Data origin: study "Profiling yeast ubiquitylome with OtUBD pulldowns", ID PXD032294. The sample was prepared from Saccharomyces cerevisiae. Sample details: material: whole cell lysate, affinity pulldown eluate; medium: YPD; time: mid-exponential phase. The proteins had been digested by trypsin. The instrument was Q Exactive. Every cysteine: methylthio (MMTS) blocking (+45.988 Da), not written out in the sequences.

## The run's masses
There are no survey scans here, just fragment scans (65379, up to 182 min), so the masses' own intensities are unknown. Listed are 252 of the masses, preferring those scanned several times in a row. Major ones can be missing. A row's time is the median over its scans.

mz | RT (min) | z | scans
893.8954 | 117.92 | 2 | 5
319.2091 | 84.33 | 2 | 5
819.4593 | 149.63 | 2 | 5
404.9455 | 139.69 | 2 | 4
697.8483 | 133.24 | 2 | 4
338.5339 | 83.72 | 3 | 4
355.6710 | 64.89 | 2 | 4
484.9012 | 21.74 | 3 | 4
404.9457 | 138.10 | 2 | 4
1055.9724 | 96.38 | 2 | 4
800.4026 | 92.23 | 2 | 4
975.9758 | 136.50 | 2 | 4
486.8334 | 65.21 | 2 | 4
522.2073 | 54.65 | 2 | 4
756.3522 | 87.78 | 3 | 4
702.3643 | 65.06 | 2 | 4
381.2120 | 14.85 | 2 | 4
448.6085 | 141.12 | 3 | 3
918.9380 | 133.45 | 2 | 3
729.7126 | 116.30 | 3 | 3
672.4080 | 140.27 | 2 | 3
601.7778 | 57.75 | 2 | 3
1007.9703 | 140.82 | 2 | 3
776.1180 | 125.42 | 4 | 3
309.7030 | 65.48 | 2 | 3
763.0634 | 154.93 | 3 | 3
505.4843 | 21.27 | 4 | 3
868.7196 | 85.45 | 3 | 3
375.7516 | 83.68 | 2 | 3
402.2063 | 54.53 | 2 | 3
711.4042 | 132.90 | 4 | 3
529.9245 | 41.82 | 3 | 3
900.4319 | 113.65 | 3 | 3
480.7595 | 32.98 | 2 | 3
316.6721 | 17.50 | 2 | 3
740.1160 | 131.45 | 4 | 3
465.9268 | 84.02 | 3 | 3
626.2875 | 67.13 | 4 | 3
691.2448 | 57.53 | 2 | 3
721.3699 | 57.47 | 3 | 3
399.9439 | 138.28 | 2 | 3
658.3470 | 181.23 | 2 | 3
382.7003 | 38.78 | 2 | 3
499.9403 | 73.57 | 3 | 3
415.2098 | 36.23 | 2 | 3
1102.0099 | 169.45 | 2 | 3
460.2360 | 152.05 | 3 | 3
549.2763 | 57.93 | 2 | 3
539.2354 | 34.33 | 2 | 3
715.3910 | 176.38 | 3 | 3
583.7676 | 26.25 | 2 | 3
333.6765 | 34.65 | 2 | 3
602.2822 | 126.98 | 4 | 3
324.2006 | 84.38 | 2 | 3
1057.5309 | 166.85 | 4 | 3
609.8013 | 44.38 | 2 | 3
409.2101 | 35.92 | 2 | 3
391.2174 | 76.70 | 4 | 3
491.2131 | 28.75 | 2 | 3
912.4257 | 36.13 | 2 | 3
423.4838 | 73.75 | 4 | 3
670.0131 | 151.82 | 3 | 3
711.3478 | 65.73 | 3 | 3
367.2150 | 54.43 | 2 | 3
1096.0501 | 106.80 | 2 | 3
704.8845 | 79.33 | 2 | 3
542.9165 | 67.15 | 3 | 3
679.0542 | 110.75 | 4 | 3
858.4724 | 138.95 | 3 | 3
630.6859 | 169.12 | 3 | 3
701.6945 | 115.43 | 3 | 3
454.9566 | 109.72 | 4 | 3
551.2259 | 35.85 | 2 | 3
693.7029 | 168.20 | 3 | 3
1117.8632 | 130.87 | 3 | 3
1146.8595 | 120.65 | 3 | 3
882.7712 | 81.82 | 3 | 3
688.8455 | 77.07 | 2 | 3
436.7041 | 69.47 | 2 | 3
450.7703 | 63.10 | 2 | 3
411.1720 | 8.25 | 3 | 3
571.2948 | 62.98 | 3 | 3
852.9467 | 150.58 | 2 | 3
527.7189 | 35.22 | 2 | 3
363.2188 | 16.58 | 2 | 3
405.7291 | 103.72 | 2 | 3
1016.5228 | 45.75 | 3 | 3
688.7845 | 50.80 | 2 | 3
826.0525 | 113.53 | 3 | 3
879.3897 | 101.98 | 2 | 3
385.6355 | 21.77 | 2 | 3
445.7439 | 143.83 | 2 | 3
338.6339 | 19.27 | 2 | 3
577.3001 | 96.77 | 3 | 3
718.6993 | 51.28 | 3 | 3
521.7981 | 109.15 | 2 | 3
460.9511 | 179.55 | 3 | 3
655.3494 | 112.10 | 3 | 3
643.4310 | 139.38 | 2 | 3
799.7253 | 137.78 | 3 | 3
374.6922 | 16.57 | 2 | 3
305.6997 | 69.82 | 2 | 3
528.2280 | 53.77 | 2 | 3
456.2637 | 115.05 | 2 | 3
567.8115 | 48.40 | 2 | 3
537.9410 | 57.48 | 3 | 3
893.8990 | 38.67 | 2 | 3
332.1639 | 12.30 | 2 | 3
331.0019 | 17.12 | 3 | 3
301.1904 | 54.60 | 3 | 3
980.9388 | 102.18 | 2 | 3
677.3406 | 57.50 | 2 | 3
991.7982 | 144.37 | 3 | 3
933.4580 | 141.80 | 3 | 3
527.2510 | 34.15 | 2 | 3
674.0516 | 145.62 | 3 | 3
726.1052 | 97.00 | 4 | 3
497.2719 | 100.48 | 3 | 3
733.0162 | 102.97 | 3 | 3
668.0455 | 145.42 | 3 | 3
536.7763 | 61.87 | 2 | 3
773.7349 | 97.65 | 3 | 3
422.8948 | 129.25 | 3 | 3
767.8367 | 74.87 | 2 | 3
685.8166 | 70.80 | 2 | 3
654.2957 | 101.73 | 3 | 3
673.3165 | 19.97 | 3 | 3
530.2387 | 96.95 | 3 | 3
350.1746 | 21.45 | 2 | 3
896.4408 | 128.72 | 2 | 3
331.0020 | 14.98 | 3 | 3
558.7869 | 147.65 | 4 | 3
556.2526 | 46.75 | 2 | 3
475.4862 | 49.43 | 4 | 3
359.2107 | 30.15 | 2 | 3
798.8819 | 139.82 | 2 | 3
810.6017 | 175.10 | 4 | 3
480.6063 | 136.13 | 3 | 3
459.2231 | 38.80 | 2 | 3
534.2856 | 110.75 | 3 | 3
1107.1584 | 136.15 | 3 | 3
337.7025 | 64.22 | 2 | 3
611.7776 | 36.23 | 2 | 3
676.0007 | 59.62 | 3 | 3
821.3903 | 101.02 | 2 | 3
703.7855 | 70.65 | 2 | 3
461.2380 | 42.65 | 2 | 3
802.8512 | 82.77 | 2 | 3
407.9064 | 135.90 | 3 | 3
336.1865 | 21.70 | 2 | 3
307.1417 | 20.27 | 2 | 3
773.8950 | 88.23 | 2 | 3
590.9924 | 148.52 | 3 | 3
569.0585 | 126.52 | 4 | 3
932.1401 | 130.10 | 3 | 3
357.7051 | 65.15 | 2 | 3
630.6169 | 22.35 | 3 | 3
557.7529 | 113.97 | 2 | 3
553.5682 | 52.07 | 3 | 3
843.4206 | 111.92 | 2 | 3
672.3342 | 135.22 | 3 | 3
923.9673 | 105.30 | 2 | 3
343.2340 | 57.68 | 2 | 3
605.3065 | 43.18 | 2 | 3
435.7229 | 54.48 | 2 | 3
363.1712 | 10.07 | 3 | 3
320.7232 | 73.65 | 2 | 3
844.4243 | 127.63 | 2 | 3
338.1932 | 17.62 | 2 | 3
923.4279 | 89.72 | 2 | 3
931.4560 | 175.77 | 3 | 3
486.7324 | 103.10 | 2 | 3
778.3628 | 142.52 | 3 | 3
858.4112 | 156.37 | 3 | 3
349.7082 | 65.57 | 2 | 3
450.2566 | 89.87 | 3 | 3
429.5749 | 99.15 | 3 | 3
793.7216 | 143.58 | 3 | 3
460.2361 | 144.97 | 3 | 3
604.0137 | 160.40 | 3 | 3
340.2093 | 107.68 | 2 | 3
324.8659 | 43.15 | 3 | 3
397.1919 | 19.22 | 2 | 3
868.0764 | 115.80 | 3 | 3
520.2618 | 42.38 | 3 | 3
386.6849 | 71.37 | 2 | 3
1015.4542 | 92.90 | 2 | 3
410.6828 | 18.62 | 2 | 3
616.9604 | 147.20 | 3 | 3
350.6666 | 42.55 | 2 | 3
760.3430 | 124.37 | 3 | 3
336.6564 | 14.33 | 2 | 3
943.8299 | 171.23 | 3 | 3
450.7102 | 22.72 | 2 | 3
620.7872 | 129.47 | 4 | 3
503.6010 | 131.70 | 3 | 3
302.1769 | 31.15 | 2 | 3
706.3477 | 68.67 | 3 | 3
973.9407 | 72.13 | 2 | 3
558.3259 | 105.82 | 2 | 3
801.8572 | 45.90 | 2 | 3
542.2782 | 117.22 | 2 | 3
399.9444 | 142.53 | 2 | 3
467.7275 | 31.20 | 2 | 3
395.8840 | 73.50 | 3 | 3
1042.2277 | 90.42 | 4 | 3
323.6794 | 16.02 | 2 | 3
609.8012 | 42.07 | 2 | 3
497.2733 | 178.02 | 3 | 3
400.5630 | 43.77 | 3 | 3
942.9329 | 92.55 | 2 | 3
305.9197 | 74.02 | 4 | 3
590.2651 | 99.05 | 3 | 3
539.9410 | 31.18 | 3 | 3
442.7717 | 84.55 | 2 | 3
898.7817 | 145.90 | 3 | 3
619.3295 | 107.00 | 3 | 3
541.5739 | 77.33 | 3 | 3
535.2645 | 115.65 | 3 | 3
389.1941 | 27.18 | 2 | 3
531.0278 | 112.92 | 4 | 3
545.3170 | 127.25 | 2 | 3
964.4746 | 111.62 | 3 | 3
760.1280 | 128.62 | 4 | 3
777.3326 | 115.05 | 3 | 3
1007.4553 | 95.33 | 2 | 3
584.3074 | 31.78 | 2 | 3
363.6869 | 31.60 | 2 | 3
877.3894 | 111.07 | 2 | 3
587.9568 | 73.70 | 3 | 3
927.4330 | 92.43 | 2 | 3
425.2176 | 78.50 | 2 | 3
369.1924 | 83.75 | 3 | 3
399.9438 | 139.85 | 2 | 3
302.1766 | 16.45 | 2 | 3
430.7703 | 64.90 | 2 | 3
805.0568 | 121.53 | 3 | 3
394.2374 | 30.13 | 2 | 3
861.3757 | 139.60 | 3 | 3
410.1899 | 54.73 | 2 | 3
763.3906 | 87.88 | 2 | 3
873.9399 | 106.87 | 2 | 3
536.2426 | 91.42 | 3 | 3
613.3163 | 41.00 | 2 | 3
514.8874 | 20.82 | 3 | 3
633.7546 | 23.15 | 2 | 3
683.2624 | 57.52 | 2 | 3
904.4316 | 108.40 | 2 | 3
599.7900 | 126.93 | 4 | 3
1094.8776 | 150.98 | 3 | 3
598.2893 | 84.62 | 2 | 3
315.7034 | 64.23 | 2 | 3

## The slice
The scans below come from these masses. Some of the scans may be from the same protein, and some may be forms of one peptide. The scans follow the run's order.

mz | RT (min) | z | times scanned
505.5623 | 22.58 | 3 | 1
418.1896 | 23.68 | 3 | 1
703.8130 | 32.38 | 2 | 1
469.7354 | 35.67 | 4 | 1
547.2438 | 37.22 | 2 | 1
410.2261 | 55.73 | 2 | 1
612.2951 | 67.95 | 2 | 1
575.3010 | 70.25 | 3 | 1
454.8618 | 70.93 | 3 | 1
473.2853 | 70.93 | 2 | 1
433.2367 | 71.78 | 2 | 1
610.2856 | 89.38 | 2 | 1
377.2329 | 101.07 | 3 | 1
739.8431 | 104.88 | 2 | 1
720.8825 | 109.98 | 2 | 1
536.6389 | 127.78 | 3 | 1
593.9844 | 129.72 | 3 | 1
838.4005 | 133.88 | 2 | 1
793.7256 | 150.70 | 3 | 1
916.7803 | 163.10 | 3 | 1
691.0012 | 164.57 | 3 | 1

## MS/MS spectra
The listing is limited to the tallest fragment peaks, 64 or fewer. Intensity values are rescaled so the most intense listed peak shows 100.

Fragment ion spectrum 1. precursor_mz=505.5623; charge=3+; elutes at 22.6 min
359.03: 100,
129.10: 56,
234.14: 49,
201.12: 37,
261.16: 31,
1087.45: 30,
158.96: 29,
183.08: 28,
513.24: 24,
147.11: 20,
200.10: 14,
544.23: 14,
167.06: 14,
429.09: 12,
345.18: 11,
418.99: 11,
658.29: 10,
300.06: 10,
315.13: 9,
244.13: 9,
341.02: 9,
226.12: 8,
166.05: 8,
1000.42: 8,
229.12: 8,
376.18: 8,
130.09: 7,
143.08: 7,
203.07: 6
Ions assigned:
147.11,y1
261.16,y2
376.18,y3
513.24,y4
1000.42,y8
1087.45,y9
544.23,y9 2+
658.29,y11 2+
200.10,b2
315.13,b3
129.10,y1-H2O
130.09,y1-NH3
244.13,y2-NH3
183.08,b2-NH3
Proposed peptide: AQDLSDDEKHDNK
Assignment confidence: 0.99
From: RNA cytidine acetyltransferase (KRE33, P53914)

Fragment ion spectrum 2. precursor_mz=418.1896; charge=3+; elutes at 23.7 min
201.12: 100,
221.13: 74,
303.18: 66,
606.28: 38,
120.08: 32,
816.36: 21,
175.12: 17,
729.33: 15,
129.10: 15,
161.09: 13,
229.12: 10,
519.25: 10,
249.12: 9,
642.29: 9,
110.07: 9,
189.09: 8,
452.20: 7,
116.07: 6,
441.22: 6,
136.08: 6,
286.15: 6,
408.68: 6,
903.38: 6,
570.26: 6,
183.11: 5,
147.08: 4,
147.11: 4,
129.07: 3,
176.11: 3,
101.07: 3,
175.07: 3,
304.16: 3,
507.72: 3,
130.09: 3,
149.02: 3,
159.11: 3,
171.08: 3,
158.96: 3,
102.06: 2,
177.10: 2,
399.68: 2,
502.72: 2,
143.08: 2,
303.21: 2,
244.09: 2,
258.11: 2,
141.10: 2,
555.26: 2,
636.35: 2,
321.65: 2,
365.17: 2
Ions assigned:
175.12,y1
304.16,y2
441.22,y3
555.26,y4
642.29,y5
321.65,y5 2+
729.33,y6
365.17,y6 2+
816.36,y7
408.68,y7 2+
903.38,y8
452.20,y8 2+
502.72,y9 2+
249.12,b2
286.15,y2-H2O
399.68,y7-H2O 2+
221.13,a2
147.08,internal SS-CO
161.09,internal TS-CO
171.08,internal TS-H2O
175.07,internal SS
189.09,internal TS
102.06,immonium E
110.07,immonium H
120.08,immonium F
Proposed peptide: TFTSSSSNHER
Assignment confidence: 0.99
From: Manganese transporter SMF1 (SMF1, P38925)

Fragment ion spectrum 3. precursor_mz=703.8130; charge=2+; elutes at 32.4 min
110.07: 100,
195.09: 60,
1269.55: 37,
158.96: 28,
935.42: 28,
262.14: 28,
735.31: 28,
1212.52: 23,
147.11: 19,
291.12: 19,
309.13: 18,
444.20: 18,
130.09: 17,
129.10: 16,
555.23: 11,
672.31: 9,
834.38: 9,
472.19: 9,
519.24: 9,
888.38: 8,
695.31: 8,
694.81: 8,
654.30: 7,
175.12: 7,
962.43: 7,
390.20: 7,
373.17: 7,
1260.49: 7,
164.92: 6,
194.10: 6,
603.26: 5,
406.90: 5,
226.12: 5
Ions assigned:
147.11,y1
262.14,y2
390.20,y3
519.24,y4
735.31,y6
834.38,y7
935.42,y8
1212.52,y10
1269.55,y11
195.09,b2
309.13,b3
472.19,b4
672.31,b6
888.38,b8
1260.49,b11
129.10,y1-H2O
130.09,y1-NH3
373.17,y3-NH3
291.12,b3-H2O
555.23,b5-H2O
654.30,b6-H2O
444.20,a4
694.81,p-H2O 2+
110.07,immonium H
695.31,p-H2O 2+ isotope
Proposed peptide: HGNYTVSEEQDK
Assignment confidence: 0.99
From: Manganese transporter SMF1 (SMF1, P38925)

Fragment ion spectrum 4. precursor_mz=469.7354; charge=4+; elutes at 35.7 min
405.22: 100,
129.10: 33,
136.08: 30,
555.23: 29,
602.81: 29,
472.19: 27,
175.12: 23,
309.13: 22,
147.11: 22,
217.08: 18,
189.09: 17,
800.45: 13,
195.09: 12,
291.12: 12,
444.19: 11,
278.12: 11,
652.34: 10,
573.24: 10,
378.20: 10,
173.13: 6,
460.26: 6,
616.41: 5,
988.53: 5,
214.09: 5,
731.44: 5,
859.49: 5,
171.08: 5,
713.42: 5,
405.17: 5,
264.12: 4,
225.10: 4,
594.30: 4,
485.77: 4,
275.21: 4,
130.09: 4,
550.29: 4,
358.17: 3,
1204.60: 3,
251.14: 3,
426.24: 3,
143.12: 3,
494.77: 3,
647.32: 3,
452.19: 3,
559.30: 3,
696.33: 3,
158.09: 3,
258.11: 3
Relative to scan 3, the neutral mass is about 469.30 Da heavier. Recurring here: scan 3's b2, b3, b4 and y1. Shifted by that mass: scan 3's y2 to 731.44 (y5 here), y3 to 859.49 (y6 here), y4 to 988.53 (y7 here), y6 to 1204.60 (y9 here).
Ions assigned:
147.11,y1
275.21,y2
616.41,y4
731.44,y5
859.49,y6
988.53,y7
494.77,y7 2+
1204.60,y9
602.81,y9 2+
652.34,y10 2+
195.09,b2
309.13,b3
472.19,b4
573.24,b5
129.10,y1-H2O
130.09,y1-NH3
713.42,y5-H2O
485.77,y7-H2O 2+
550.29,y8-H2O 2+
291.12,b3-H2O
555.23,b5-H2O
278.12,b5-H2O 2+
444.19,a4
189.09,internal SE-CO
217.08,internal SE
258.11,internal EQ
358.17,internal DK[+114.0429]
136.08,immonium Y
Proposed peptide: HGNYTVSEEQDK[+114.0429]VKK
Assignment confidence: 0.80
Next best: HGNYTVSEEQDKVK[+114.0429]K 0.05
Too few site-determining ions to place the modification firmly.
From: Manganese transporter SMF1 (SMF1, P38925)

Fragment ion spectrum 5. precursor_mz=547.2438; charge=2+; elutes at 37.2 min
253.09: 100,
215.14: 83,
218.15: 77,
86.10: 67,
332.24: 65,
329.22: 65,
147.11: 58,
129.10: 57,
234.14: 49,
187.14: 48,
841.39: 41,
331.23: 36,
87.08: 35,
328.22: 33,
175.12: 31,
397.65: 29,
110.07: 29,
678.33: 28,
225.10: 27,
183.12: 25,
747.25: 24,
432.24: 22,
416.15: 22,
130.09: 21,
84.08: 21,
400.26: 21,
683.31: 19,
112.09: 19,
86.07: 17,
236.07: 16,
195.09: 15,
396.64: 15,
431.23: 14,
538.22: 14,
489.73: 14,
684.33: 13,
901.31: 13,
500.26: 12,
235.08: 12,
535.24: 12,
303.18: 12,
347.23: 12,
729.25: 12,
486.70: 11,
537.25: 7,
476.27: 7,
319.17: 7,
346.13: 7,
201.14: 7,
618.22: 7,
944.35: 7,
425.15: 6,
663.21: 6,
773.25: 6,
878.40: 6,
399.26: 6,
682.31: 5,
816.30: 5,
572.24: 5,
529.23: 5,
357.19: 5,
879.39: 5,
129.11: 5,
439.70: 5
Ions assigned:
147.11,y1
234.14,y2
347.23,y3
476.27,y4
678.33,y6
841.39,y7
489.73,y8 2+
253.09,b2
416.15,b3
618.22,b5
747.25,b6
129.10,y1-H2O
130.09,y1-NH3
235.08,b2-H2O
729.25,b6-H2O
225.10,a2
84.08,immonium K-NH3
86.10,immonium L/I
110.07,immonium H
Proposed peptide: DHYSDEISK
Assignment confidence: 0.99
From: SWI5-dependent HO expression protein 3 (SHE3, P38272)

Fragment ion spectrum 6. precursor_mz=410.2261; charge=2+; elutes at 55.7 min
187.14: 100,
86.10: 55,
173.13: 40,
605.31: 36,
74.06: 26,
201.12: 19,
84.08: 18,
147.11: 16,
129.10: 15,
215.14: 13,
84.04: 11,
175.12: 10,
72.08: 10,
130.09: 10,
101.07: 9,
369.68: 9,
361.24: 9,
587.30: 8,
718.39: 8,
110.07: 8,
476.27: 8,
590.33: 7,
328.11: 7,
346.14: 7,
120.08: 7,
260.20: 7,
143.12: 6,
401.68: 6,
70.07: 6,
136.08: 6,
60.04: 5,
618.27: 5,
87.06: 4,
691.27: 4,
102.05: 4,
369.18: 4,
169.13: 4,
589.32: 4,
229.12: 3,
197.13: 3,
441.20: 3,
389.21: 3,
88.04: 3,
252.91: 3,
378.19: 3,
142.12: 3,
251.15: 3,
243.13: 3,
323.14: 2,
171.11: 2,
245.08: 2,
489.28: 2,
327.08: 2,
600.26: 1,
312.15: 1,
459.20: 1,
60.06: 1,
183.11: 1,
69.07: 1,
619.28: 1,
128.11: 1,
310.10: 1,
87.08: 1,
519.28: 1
Ions assigned:
147.11,y1
260.20,y2
361.24,y3
718.39,y6
201.12,b2
459.20,b4
129.10,y1-H2O
130.09,y1-NH3
183.11,b2-H2O
312.15,b3-H2O
441.20,b4-H2O
74.06,a1
173.13,a2
72.08,immonium V
84.04,immonium E-H2O
84.08,immonium K-NH3
86.10,immonium L/I
102.05,immonium E
Proposed peptide: TVEETIK
Assignment confidence: 0.90
Next best: LSEETIK 0.05
The evidence is split between these peptides.
From: 3-isopropylmalate dehydrogenase (LEU2, P04173)

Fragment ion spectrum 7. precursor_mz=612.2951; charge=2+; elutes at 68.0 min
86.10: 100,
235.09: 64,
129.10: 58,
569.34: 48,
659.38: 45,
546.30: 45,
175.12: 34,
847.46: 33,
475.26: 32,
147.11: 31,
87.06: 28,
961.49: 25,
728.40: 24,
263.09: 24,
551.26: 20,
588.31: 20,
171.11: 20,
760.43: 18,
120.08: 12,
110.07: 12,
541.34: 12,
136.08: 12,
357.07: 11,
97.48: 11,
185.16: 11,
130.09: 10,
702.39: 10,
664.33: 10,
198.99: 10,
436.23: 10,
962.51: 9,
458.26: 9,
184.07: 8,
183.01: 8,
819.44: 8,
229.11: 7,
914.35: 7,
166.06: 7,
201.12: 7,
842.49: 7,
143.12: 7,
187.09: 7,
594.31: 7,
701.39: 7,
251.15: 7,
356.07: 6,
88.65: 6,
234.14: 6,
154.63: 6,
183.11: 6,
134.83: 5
Ions assigned:
175.12,y1
475.26,y4
546.30,y5
659.38,y6
760.43,y7
847.46,y8
263.09,b2
235.09,a2
86.10,immonium L/I
87.06,immonium N
Proposed peptide: CLNSTLAATQR
Assignment confidence: 0.99
From: Serine--tRNA ligase, cytoplasmic (SES1, P07284)

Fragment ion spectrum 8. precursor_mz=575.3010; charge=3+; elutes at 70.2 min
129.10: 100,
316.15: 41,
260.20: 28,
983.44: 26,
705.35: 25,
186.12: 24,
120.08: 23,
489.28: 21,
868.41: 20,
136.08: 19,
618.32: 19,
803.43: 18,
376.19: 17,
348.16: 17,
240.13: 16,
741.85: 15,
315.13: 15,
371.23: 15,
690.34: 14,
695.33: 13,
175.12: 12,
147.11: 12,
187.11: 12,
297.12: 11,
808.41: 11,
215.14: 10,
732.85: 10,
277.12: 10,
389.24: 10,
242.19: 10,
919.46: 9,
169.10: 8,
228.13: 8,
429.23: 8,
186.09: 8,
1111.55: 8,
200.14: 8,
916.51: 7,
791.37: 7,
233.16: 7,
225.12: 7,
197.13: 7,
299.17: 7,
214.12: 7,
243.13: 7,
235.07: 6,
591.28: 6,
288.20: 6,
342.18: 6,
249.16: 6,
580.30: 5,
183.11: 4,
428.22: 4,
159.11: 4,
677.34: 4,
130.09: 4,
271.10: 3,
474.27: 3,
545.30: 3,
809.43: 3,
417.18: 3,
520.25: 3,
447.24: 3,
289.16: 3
Ions assigned:
175.12,y1
289.16,y2
376.19,y3
489.28,y4
618.32,y5
705.35,y6
868.41,y7
983.44,y8
1111.55,y9
677.34,y11 2+
741.85,y12 2+
242.19,b2
371.23,b3
732.85,y12-H2O 2+
136.08,immonium Y
Proposed peptide: LKELEKDYSELSNR
Assignment confidence: 0.99
From: SWI5-dependent HO expression protein 3 (SHE3, P38272)

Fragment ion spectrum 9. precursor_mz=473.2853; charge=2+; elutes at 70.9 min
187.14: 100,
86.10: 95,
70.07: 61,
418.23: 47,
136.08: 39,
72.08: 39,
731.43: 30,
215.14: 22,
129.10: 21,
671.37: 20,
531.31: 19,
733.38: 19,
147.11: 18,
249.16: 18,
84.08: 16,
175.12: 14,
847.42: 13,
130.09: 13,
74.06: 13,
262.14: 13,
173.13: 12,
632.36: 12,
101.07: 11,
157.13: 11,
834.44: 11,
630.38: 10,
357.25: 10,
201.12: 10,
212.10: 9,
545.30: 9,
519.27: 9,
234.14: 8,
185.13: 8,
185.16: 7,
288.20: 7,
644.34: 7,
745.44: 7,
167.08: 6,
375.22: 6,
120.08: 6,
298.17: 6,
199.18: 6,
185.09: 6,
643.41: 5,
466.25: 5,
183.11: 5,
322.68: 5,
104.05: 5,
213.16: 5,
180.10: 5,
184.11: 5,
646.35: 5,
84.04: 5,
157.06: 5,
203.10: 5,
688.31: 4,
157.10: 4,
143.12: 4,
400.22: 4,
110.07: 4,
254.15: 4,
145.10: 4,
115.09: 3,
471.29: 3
Ions assigned:
147.11,y1
234.14,y2
418.23,y4
531.31,y5
630.38,y6
731.43,y7
215.14,b2
129.10,y1-H2O
130.09,y1-NH3
400.22,y4-H2O
298.17,b3-H2O
74.06,a1
187.14,a2
157.10,internal PS-CO
167.08,internal PS-H2O
173.13,internal TV-CO
183.11,internal TV-H2O
185.09,internal PS
185.16,internal VL-CO
201.12,internal TV
213.16,internal VL
70.07,immonium P
72.08,immonium V
84.08,immonium K-NH3
86.10,immonium L/I
Proposed peptide: TLTVLPSSK
Assignment confidence: 0.99
From: GTPase-GDP dissociation stimulator BEM4 (BEM4, P39011)

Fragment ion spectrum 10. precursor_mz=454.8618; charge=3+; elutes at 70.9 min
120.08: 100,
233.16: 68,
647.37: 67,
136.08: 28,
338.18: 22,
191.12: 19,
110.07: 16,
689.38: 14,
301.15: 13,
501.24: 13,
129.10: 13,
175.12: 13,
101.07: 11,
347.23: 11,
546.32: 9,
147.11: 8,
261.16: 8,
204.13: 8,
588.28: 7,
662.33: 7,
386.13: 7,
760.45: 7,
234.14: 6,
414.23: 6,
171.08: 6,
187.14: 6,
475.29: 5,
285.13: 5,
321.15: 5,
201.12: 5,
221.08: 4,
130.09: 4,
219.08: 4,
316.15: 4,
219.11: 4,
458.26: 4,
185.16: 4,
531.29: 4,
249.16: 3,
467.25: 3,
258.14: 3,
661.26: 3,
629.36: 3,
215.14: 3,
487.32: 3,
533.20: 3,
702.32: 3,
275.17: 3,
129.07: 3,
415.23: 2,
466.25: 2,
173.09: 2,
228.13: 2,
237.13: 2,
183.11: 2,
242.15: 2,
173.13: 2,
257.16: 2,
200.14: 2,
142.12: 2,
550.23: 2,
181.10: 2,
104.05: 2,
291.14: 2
Ions assigned:
175.12,y1
338.18,y2
501.24,y3
588.28,y4
702.32,y5
386.13,b3
533.20,b4
661.26,b5
321.15,y2-NH3
221.08,a2
101.07,immonium Q
110.07,immonium H
120.08,immonium F
136.08,immonium Y
Proposed peptide: CVHFQNSYYR
Assignment confidence: 0.99
From: Bifunctional purine biosynthetic protein ADE5,7 (ADE57, P07244)

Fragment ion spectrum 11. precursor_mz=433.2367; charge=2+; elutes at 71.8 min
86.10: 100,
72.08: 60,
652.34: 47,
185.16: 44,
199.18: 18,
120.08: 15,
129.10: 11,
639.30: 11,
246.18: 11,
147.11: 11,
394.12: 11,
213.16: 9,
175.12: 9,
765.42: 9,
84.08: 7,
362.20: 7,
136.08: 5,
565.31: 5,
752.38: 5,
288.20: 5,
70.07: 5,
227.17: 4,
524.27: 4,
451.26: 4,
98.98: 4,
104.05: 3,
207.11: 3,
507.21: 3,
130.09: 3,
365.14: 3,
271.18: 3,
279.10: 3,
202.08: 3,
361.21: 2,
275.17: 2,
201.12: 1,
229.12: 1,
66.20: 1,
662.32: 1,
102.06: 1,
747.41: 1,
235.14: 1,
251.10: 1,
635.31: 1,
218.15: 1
Ions assigned:
147.11,y1
246.18,y2
361.21,y3
524.27,y4
639.30,y5
752.38,y6
227.17,b2
129.10,y1-H2O
130.09,y1-NH3
199.18,a2
201.12,internal LD-CO
229.12,internal LD
251.10,internal DY-CO
279.10,internal DY
394.12,internal DYD
507.21,internal LDYD
72.08,immonium V
84.08,immonium K-NH3
86.10,immonium L/I
136.08,immonium Y
Proposed peptide: LLDYDVK
Assignment confidence: 0.99
From: Manganese transporter SMF1 (SMF1, P38925)

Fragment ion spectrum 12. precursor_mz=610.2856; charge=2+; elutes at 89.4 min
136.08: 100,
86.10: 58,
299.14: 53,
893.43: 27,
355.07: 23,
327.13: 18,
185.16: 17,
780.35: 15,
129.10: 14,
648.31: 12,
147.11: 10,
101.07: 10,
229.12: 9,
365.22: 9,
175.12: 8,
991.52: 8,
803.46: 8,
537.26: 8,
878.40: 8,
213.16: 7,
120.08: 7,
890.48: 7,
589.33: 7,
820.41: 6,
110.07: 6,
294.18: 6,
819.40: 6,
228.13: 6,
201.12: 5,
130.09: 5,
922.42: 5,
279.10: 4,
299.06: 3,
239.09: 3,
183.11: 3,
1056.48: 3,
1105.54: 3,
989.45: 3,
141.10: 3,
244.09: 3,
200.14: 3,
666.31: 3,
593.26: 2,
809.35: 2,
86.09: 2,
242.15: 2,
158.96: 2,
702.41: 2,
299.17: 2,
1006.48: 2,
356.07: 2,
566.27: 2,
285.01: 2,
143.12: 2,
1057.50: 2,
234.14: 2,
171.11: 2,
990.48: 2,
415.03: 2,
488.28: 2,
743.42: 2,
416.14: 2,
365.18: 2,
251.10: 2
Ions assigned:
147.11,y1
294.18,y2
365.22,y3
537.26,y5
666.31,y6
780.35,y7
893.43,y8
327.13,b2
129.10,y1-H2O
130.09,y1-NH3
299.14,a2
200.14,internal LN-CO
228.13,internal LN
244.09,internal NE
416.14,internal NEGD
86.10,immonium L/I
120.08,immonium F
136.08,immonium Y
Proposed peptide: YYLNEGDAFK
Assignment confidence: 0.99
From: N-alpha-acetyltransferase 30 (MAK3, Q03503)

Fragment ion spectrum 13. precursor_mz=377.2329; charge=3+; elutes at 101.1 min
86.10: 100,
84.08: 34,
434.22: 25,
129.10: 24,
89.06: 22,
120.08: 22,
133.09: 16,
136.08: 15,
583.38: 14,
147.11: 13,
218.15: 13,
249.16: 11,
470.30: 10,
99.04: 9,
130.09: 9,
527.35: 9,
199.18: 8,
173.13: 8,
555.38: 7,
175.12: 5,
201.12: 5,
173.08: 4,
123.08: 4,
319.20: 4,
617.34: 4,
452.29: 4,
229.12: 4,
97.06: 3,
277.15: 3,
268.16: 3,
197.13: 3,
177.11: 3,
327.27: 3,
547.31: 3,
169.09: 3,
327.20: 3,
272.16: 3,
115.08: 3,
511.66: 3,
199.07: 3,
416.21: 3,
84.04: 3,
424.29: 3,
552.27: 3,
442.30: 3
Ions assigned:
147.11,y1
218.15,y2
319.20,y3
434.22,y4
547.31,y5
470.30,b4
583.38,b5
129.10,y1-H2O
130.09,y1-NH3
201.12,y2-NH3
416.21,y4-H2O
452.29,b4-H2O
327.27,a3
442.30,a4
555.38,a5
229.12,internal LD
84.08,immonium K-NH3
86.10,immonium L/I
Proposed peptide: KILDLIDTAK
Assignment confidence: 0.99
From: 6-phosphogluconolactonase-like protein 2 (SOL2, P37262)

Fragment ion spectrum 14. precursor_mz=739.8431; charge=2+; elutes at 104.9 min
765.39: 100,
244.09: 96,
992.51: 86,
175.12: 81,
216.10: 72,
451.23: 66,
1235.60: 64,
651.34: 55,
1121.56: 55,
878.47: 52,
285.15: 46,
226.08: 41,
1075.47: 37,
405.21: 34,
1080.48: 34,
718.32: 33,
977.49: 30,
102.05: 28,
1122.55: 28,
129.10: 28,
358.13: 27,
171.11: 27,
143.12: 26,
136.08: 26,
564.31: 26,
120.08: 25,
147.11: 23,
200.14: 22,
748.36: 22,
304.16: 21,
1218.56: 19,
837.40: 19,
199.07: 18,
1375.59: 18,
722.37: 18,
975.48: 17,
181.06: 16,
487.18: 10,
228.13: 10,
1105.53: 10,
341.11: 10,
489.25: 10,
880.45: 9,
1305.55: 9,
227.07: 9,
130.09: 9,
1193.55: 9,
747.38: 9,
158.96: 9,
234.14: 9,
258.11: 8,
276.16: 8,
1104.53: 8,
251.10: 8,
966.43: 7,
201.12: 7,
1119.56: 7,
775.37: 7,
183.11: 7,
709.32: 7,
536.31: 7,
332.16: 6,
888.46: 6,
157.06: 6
Ions assigned:
175.12,y1
304.16,y2
451.23,y3
564.31,y4
651.34,y5
765.39,y6
878.47,y7
992.51,y8
1121.56,y9
1235.60,y10
244.09,b2
358.13,b3
487.18,b4
747.38,y6-H2O
748.36,y6-NH3
975.48,y8-NH3
1104.53,y9-NH3
226.08,b2-H2O
227.07,b2-NH3
341.11,b3-NH3
216.10,a2
183.11,internal SI-H2O
200.14,internal NL-CO
201.12,internal SI
228.13,internal NL
102.05,immonium E
120.08,immonium F
1105.53,y9-NH3 isotope
Proposed peptide: NENENLNSIFER
Assignment confidence: 0.90
From: SWI5-dependent HO expression protein 3 (SHE3, P38272)

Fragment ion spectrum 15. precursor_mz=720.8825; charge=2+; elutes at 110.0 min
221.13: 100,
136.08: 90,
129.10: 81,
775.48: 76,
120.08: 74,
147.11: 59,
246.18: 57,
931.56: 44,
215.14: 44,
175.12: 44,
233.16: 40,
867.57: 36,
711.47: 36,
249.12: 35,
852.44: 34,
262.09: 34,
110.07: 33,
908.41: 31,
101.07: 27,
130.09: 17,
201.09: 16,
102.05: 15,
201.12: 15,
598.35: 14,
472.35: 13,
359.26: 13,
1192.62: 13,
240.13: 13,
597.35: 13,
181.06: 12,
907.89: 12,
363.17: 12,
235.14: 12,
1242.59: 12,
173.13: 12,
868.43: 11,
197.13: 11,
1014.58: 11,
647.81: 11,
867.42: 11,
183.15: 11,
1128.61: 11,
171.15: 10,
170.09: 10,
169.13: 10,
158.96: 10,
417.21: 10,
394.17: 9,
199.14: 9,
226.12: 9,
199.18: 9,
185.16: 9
Ions assigned:
147.11,y1
246.18,y2
359.26,y3
472.35,y4
775.48,y7
931.56,y9
1192.62,y11
249.12,b2
363.17,b3
129.10,y1-H2O
130.09,y1-NH3
711.47,y7-CH4SO
867.57,y9-CH4SO
221.13,a2
417.21,internal GM[+15.9949]VL
120.08,immonium F
Proposed peptide: TFNM[+15.9949]GVGM[+15.9949]VLIVK
Assignment confidence: 0.99
From: Bifunctional purine biosynthetic protein ADE5,7 (ADE57, P07244)

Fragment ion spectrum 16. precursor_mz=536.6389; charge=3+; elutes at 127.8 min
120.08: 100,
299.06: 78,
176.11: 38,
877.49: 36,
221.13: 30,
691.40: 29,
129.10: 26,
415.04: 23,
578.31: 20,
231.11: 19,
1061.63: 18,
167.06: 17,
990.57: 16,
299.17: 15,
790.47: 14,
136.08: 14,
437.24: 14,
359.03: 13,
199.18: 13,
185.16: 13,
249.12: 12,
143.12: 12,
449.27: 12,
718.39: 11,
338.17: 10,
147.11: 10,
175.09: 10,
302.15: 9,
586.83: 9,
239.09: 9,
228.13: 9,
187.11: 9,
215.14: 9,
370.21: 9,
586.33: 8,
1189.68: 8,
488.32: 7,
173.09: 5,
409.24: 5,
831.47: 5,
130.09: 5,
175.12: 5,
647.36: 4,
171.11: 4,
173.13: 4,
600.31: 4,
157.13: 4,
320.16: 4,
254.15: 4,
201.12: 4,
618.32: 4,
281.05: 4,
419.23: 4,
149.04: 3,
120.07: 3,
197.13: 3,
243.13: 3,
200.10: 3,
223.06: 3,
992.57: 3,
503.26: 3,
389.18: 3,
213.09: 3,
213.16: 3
Ions assigned:
147.11,y1
449.27,y4
578.31,y5
691.40,y6
790.47,y7
877.49,y8
990.57,y9
1061.63,y10
1189.68,y11
249.12,b2
320.16,b3
419.23,b4
618.32,b6
129.10,y1-H2O
130.09,y1-NH3
586.33,y11-H2O 2+
586.83,y11-NH3 2+
231.11,b2-H2O
302.15,b3-H2O
600.31,b6-H2O
221.13,a2
143.12,internal AV-CO
171.11,internal AV
173.09,internal TA
173.13,internal LS-CO
185.16,internal VI-CO
187.11,internal SV
200.10,internal QA
201.12,internal LS
213.16,internal VI
215.14,internal IE-CO
228.13,internal VQ
243.13,internal IE
299.17,internal AVQ
370.21,internal AVQA
120.08,immonium F
Proposed peptide: FTAVQALSVIESSKK
Assignment confidence: 0.99
From: RNA cytidine acetyltransferase (KRE33, P53914)

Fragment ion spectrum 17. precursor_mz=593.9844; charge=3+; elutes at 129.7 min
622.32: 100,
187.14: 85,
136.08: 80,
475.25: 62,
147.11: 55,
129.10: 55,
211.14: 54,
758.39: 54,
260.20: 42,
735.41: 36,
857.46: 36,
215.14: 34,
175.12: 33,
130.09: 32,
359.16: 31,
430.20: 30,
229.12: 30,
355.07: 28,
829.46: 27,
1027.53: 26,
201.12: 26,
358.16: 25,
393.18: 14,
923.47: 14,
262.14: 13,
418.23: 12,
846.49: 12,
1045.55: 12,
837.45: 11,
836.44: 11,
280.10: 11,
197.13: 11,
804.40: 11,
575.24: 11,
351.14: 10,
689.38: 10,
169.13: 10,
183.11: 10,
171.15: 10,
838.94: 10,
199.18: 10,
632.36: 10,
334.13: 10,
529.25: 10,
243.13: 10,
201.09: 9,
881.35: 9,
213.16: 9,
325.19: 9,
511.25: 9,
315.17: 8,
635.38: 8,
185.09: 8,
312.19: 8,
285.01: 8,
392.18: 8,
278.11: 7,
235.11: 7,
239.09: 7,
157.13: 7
Ions assigned:
147.11,y1
262.14,y2
418.23,y4
475.25,y5
622.32,y6
735.41,y7
836.44,y8
923.47,y9
758.39,b7
857.46,b8
1045.55,b10
129.10,y1-H2O
130.09,y1-NH3
1027.53,b10-H2O
829.46,a8
837.45,y8 isotope
Proposed peptide: NSVRPFGVSTIFGGVDK
Assignment confidence: 0.99
From: Probable proteasome subunit alpha type-7 (PRE10, P21242)

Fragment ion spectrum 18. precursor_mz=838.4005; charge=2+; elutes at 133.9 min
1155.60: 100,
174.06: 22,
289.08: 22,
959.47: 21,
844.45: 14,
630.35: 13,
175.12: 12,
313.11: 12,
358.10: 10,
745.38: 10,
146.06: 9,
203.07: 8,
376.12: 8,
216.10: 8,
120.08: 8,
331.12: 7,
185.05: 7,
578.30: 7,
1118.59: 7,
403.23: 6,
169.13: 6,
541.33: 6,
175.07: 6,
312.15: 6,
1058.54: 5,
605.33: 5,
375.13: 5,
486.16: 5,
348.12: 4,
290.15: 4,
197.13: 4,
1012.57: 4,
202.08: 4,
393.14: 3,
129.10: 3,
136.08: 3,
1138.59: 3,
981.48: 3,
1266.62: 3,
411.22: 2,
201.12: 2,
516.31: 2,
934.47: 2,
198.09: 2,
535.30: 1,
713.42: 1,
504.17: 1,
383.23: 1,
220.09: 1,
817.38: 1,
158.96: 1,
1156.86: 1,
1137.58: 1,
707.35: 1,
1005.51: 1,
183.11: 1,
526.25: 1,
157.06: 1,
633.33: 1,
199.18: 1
Ions assigned: none made
Proposed peptide: no peptide assigned

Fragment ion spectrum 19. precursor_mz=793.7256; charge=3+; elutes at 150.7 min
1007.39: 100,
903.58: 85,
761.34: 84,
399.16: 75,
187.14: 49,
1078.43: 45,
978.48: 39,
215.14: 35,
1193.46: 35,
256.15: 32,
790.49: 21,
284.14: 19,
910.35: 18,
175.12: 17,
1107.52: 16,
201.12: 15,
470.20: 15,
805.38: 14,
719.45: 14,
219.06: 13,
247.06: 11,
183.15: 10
Ions assigned:
761.34,y6
910.35,y7
1007.39,y8
1078.43,y9
1193.46,y10
719.45,b6
790.49,b7
903.58,b8
219.06,internal PC-CO
247.06,internal PC
256.15,internal PW-CO
284.14,internal PW
399.16,internal PWD
470.20,internal PWDA
Proposed peptide: KIIQHVALPWDAPCPWDESK
Assignment confidence: 0.90
From: Bifunctional purine biosynthetic protein ADE5,7 (ADE57, P07244)

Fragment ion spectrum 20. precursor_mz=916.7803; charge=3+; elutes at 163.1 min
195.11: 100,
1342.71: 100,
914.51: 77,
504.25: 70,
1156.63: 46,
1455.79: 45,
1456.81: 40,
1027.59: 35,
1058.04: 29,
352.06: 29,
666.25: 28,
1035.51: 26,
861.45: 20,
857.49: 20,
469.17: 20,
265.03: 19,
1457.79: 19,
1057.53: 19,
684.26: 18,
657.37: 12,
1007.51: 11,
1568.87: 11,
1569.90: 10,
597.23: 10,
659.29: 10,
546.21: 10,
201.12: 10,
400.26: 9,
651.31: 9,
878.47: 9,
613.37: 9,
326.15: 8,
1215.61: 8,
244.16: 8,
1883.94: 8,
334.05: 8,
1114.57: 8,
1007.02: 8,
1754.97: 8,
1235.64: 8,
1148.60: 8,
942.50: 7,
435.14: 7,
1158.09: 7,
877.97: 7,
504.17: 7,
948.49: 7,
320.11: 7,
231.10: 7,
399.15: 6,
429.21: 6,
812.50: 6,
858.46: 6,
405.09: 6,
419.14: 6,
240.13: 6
Ions assigned:
244.16,y2
400.26,y3
657.37,y5
857.49,y7
914.51,y8
1027.59,y9
1156.63,y10
1342.71,y11
1455.79,y12
1568.87,y13
1754.97,y15
877.97,y15 2+
942.50,y16 2+
1007.02,y17 2+
1057.53,y18 2+
320.11,b3
435.14,b4
1148.60,y20-H2O 2+
201.12,internal SL
231.10,internal TE
265.03,internal CD
334.05,internal CDS-H2O
352.06,internal CDS
878.47,y15 2+ isotope
1058.04,y18 2+ isotope
Proposed peptide: AVCDSLTEEGEIIWELGSLQERPK
Assignment confidence: 0.99
From: Bifunctional purine biosynthetic protein ADE5,7 (ADE57, P07244)

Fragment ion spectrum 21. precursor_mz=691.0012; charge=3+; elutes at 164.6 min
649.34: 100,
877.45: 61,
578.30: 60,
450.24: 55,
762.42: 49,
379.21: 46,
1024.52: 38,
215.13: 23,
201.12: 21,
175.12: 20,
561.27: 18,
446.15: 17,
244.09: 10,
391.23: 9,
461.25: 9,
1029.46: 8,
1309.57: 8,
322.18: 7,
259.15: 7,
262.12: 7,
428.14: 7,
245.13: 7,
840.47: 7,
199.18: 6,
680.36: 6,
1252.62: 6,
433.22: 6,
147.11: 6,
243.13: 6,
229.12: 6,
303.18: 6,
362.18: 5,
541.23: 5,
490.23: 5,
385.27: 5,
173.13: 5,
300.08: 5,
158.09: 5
Ions assigned:
175.12,y1
322.18,y2
379.21,y3
450.24,y4
578.30,y5
649.34,y6
762.42,y7
877.45,y8
1024.52,y9
244.09,b3
446.15,b5
1309.57,b14
158.09,y1-NH3
362.18,y3-NH3
433.22,y4-NH3
561.27,y5-NH3
428.14,b5-H2O
541.23,b6-H2O
1029.46,b12-H2O
201.12,internal DI-CO
229.12,internal DI
262.12,internal GGF
Proposed peptide: GADSDIGGFGGLFDLAQAGFR
Assignment confidence: 0.99
From: Bifunctional purine biosynthetic protein ADE5,7 (ADE57, P07244)

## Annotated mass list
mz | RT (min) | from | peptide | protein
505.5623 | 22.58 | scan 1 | AQDLSDDEKHDNK | KRE33
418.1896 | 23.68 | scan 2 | TFTSSSSNHER | SMF1
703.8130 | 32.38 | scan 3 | HGNYTVSEEQDK | SMF1
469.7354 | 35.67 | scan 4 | HGNYTVSEEQDK[+114.0429]VKK (site uncertain) | SMF1
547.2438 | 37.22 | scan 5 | DHYSDEISK | SHE3
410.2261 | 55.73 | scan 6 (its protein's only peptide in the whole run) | TVEETIK | LEU2 (rests on one peptide)
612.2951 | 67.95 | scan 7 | CLNSTLAATQR | SES1
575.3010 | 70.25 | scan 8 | LKELEKDYSELSNR | SHE3
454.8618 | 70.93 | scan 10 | CVHFQNSYYR | ADE57
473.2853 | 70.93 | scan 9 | TLTVLPSSK | BEM4
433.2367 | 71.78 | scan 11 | LLDYDVK | SMF1
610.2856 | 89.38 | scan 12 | YYLNEGDAFK | MAK3
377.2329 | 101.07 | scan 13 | KILDLIDTAK | SOL2
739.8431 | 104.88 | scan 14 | NENENLNSIFER | SHE3
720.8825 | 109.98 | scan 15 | TFNM[+15.9949]GVGM[+15.9949]VLIVK | ADE57
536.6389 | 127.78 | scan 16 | FTAVQALSVIESSKK | KRE33
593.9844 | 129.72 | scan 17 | NSVRPFGVSTIFGGVDK | PRE10
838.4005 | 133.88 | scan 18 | unassigned | -
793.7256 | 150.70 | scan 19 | KIIQHVALPWDAPCPWDESK | ADE57
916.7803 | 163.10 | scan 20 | AVCDSLTEEGEIIWELGSLQERPK | ADE57
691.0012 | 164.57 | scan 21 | GADSDIGGFGGLFDLAQAGFR | ADE57

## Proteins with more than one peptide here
- Scans 1 and 16: 2 peptides of RNA cytidine acetyltransferase (KRE33, P53914). These scans cover residues 796-823 of its 1056 residues.
- Scans 2, 3, 4 and 11: 4 peptides of Manganese transporter SMF1 (SMF1, P38925). These scans cover residues 48-58 and 291-312 of its 575 residues.
- Scans 5, 8 and 14: 3 peptides of SWI5-dependent HO expression protein 3 (SHE3, P38272). These scans cover residues 93-104, 109-122 and 170-178 of its 425 residues.
- Scans 10, 15, 19, 20 and 21: 5 peptides of Bifunctional purine biosynthetic protein ADE5,7 (ADE57, P07244). These scans cover residues 423-432, 480-500, 647-666, 747-759 and 765-788 of its 802 residues.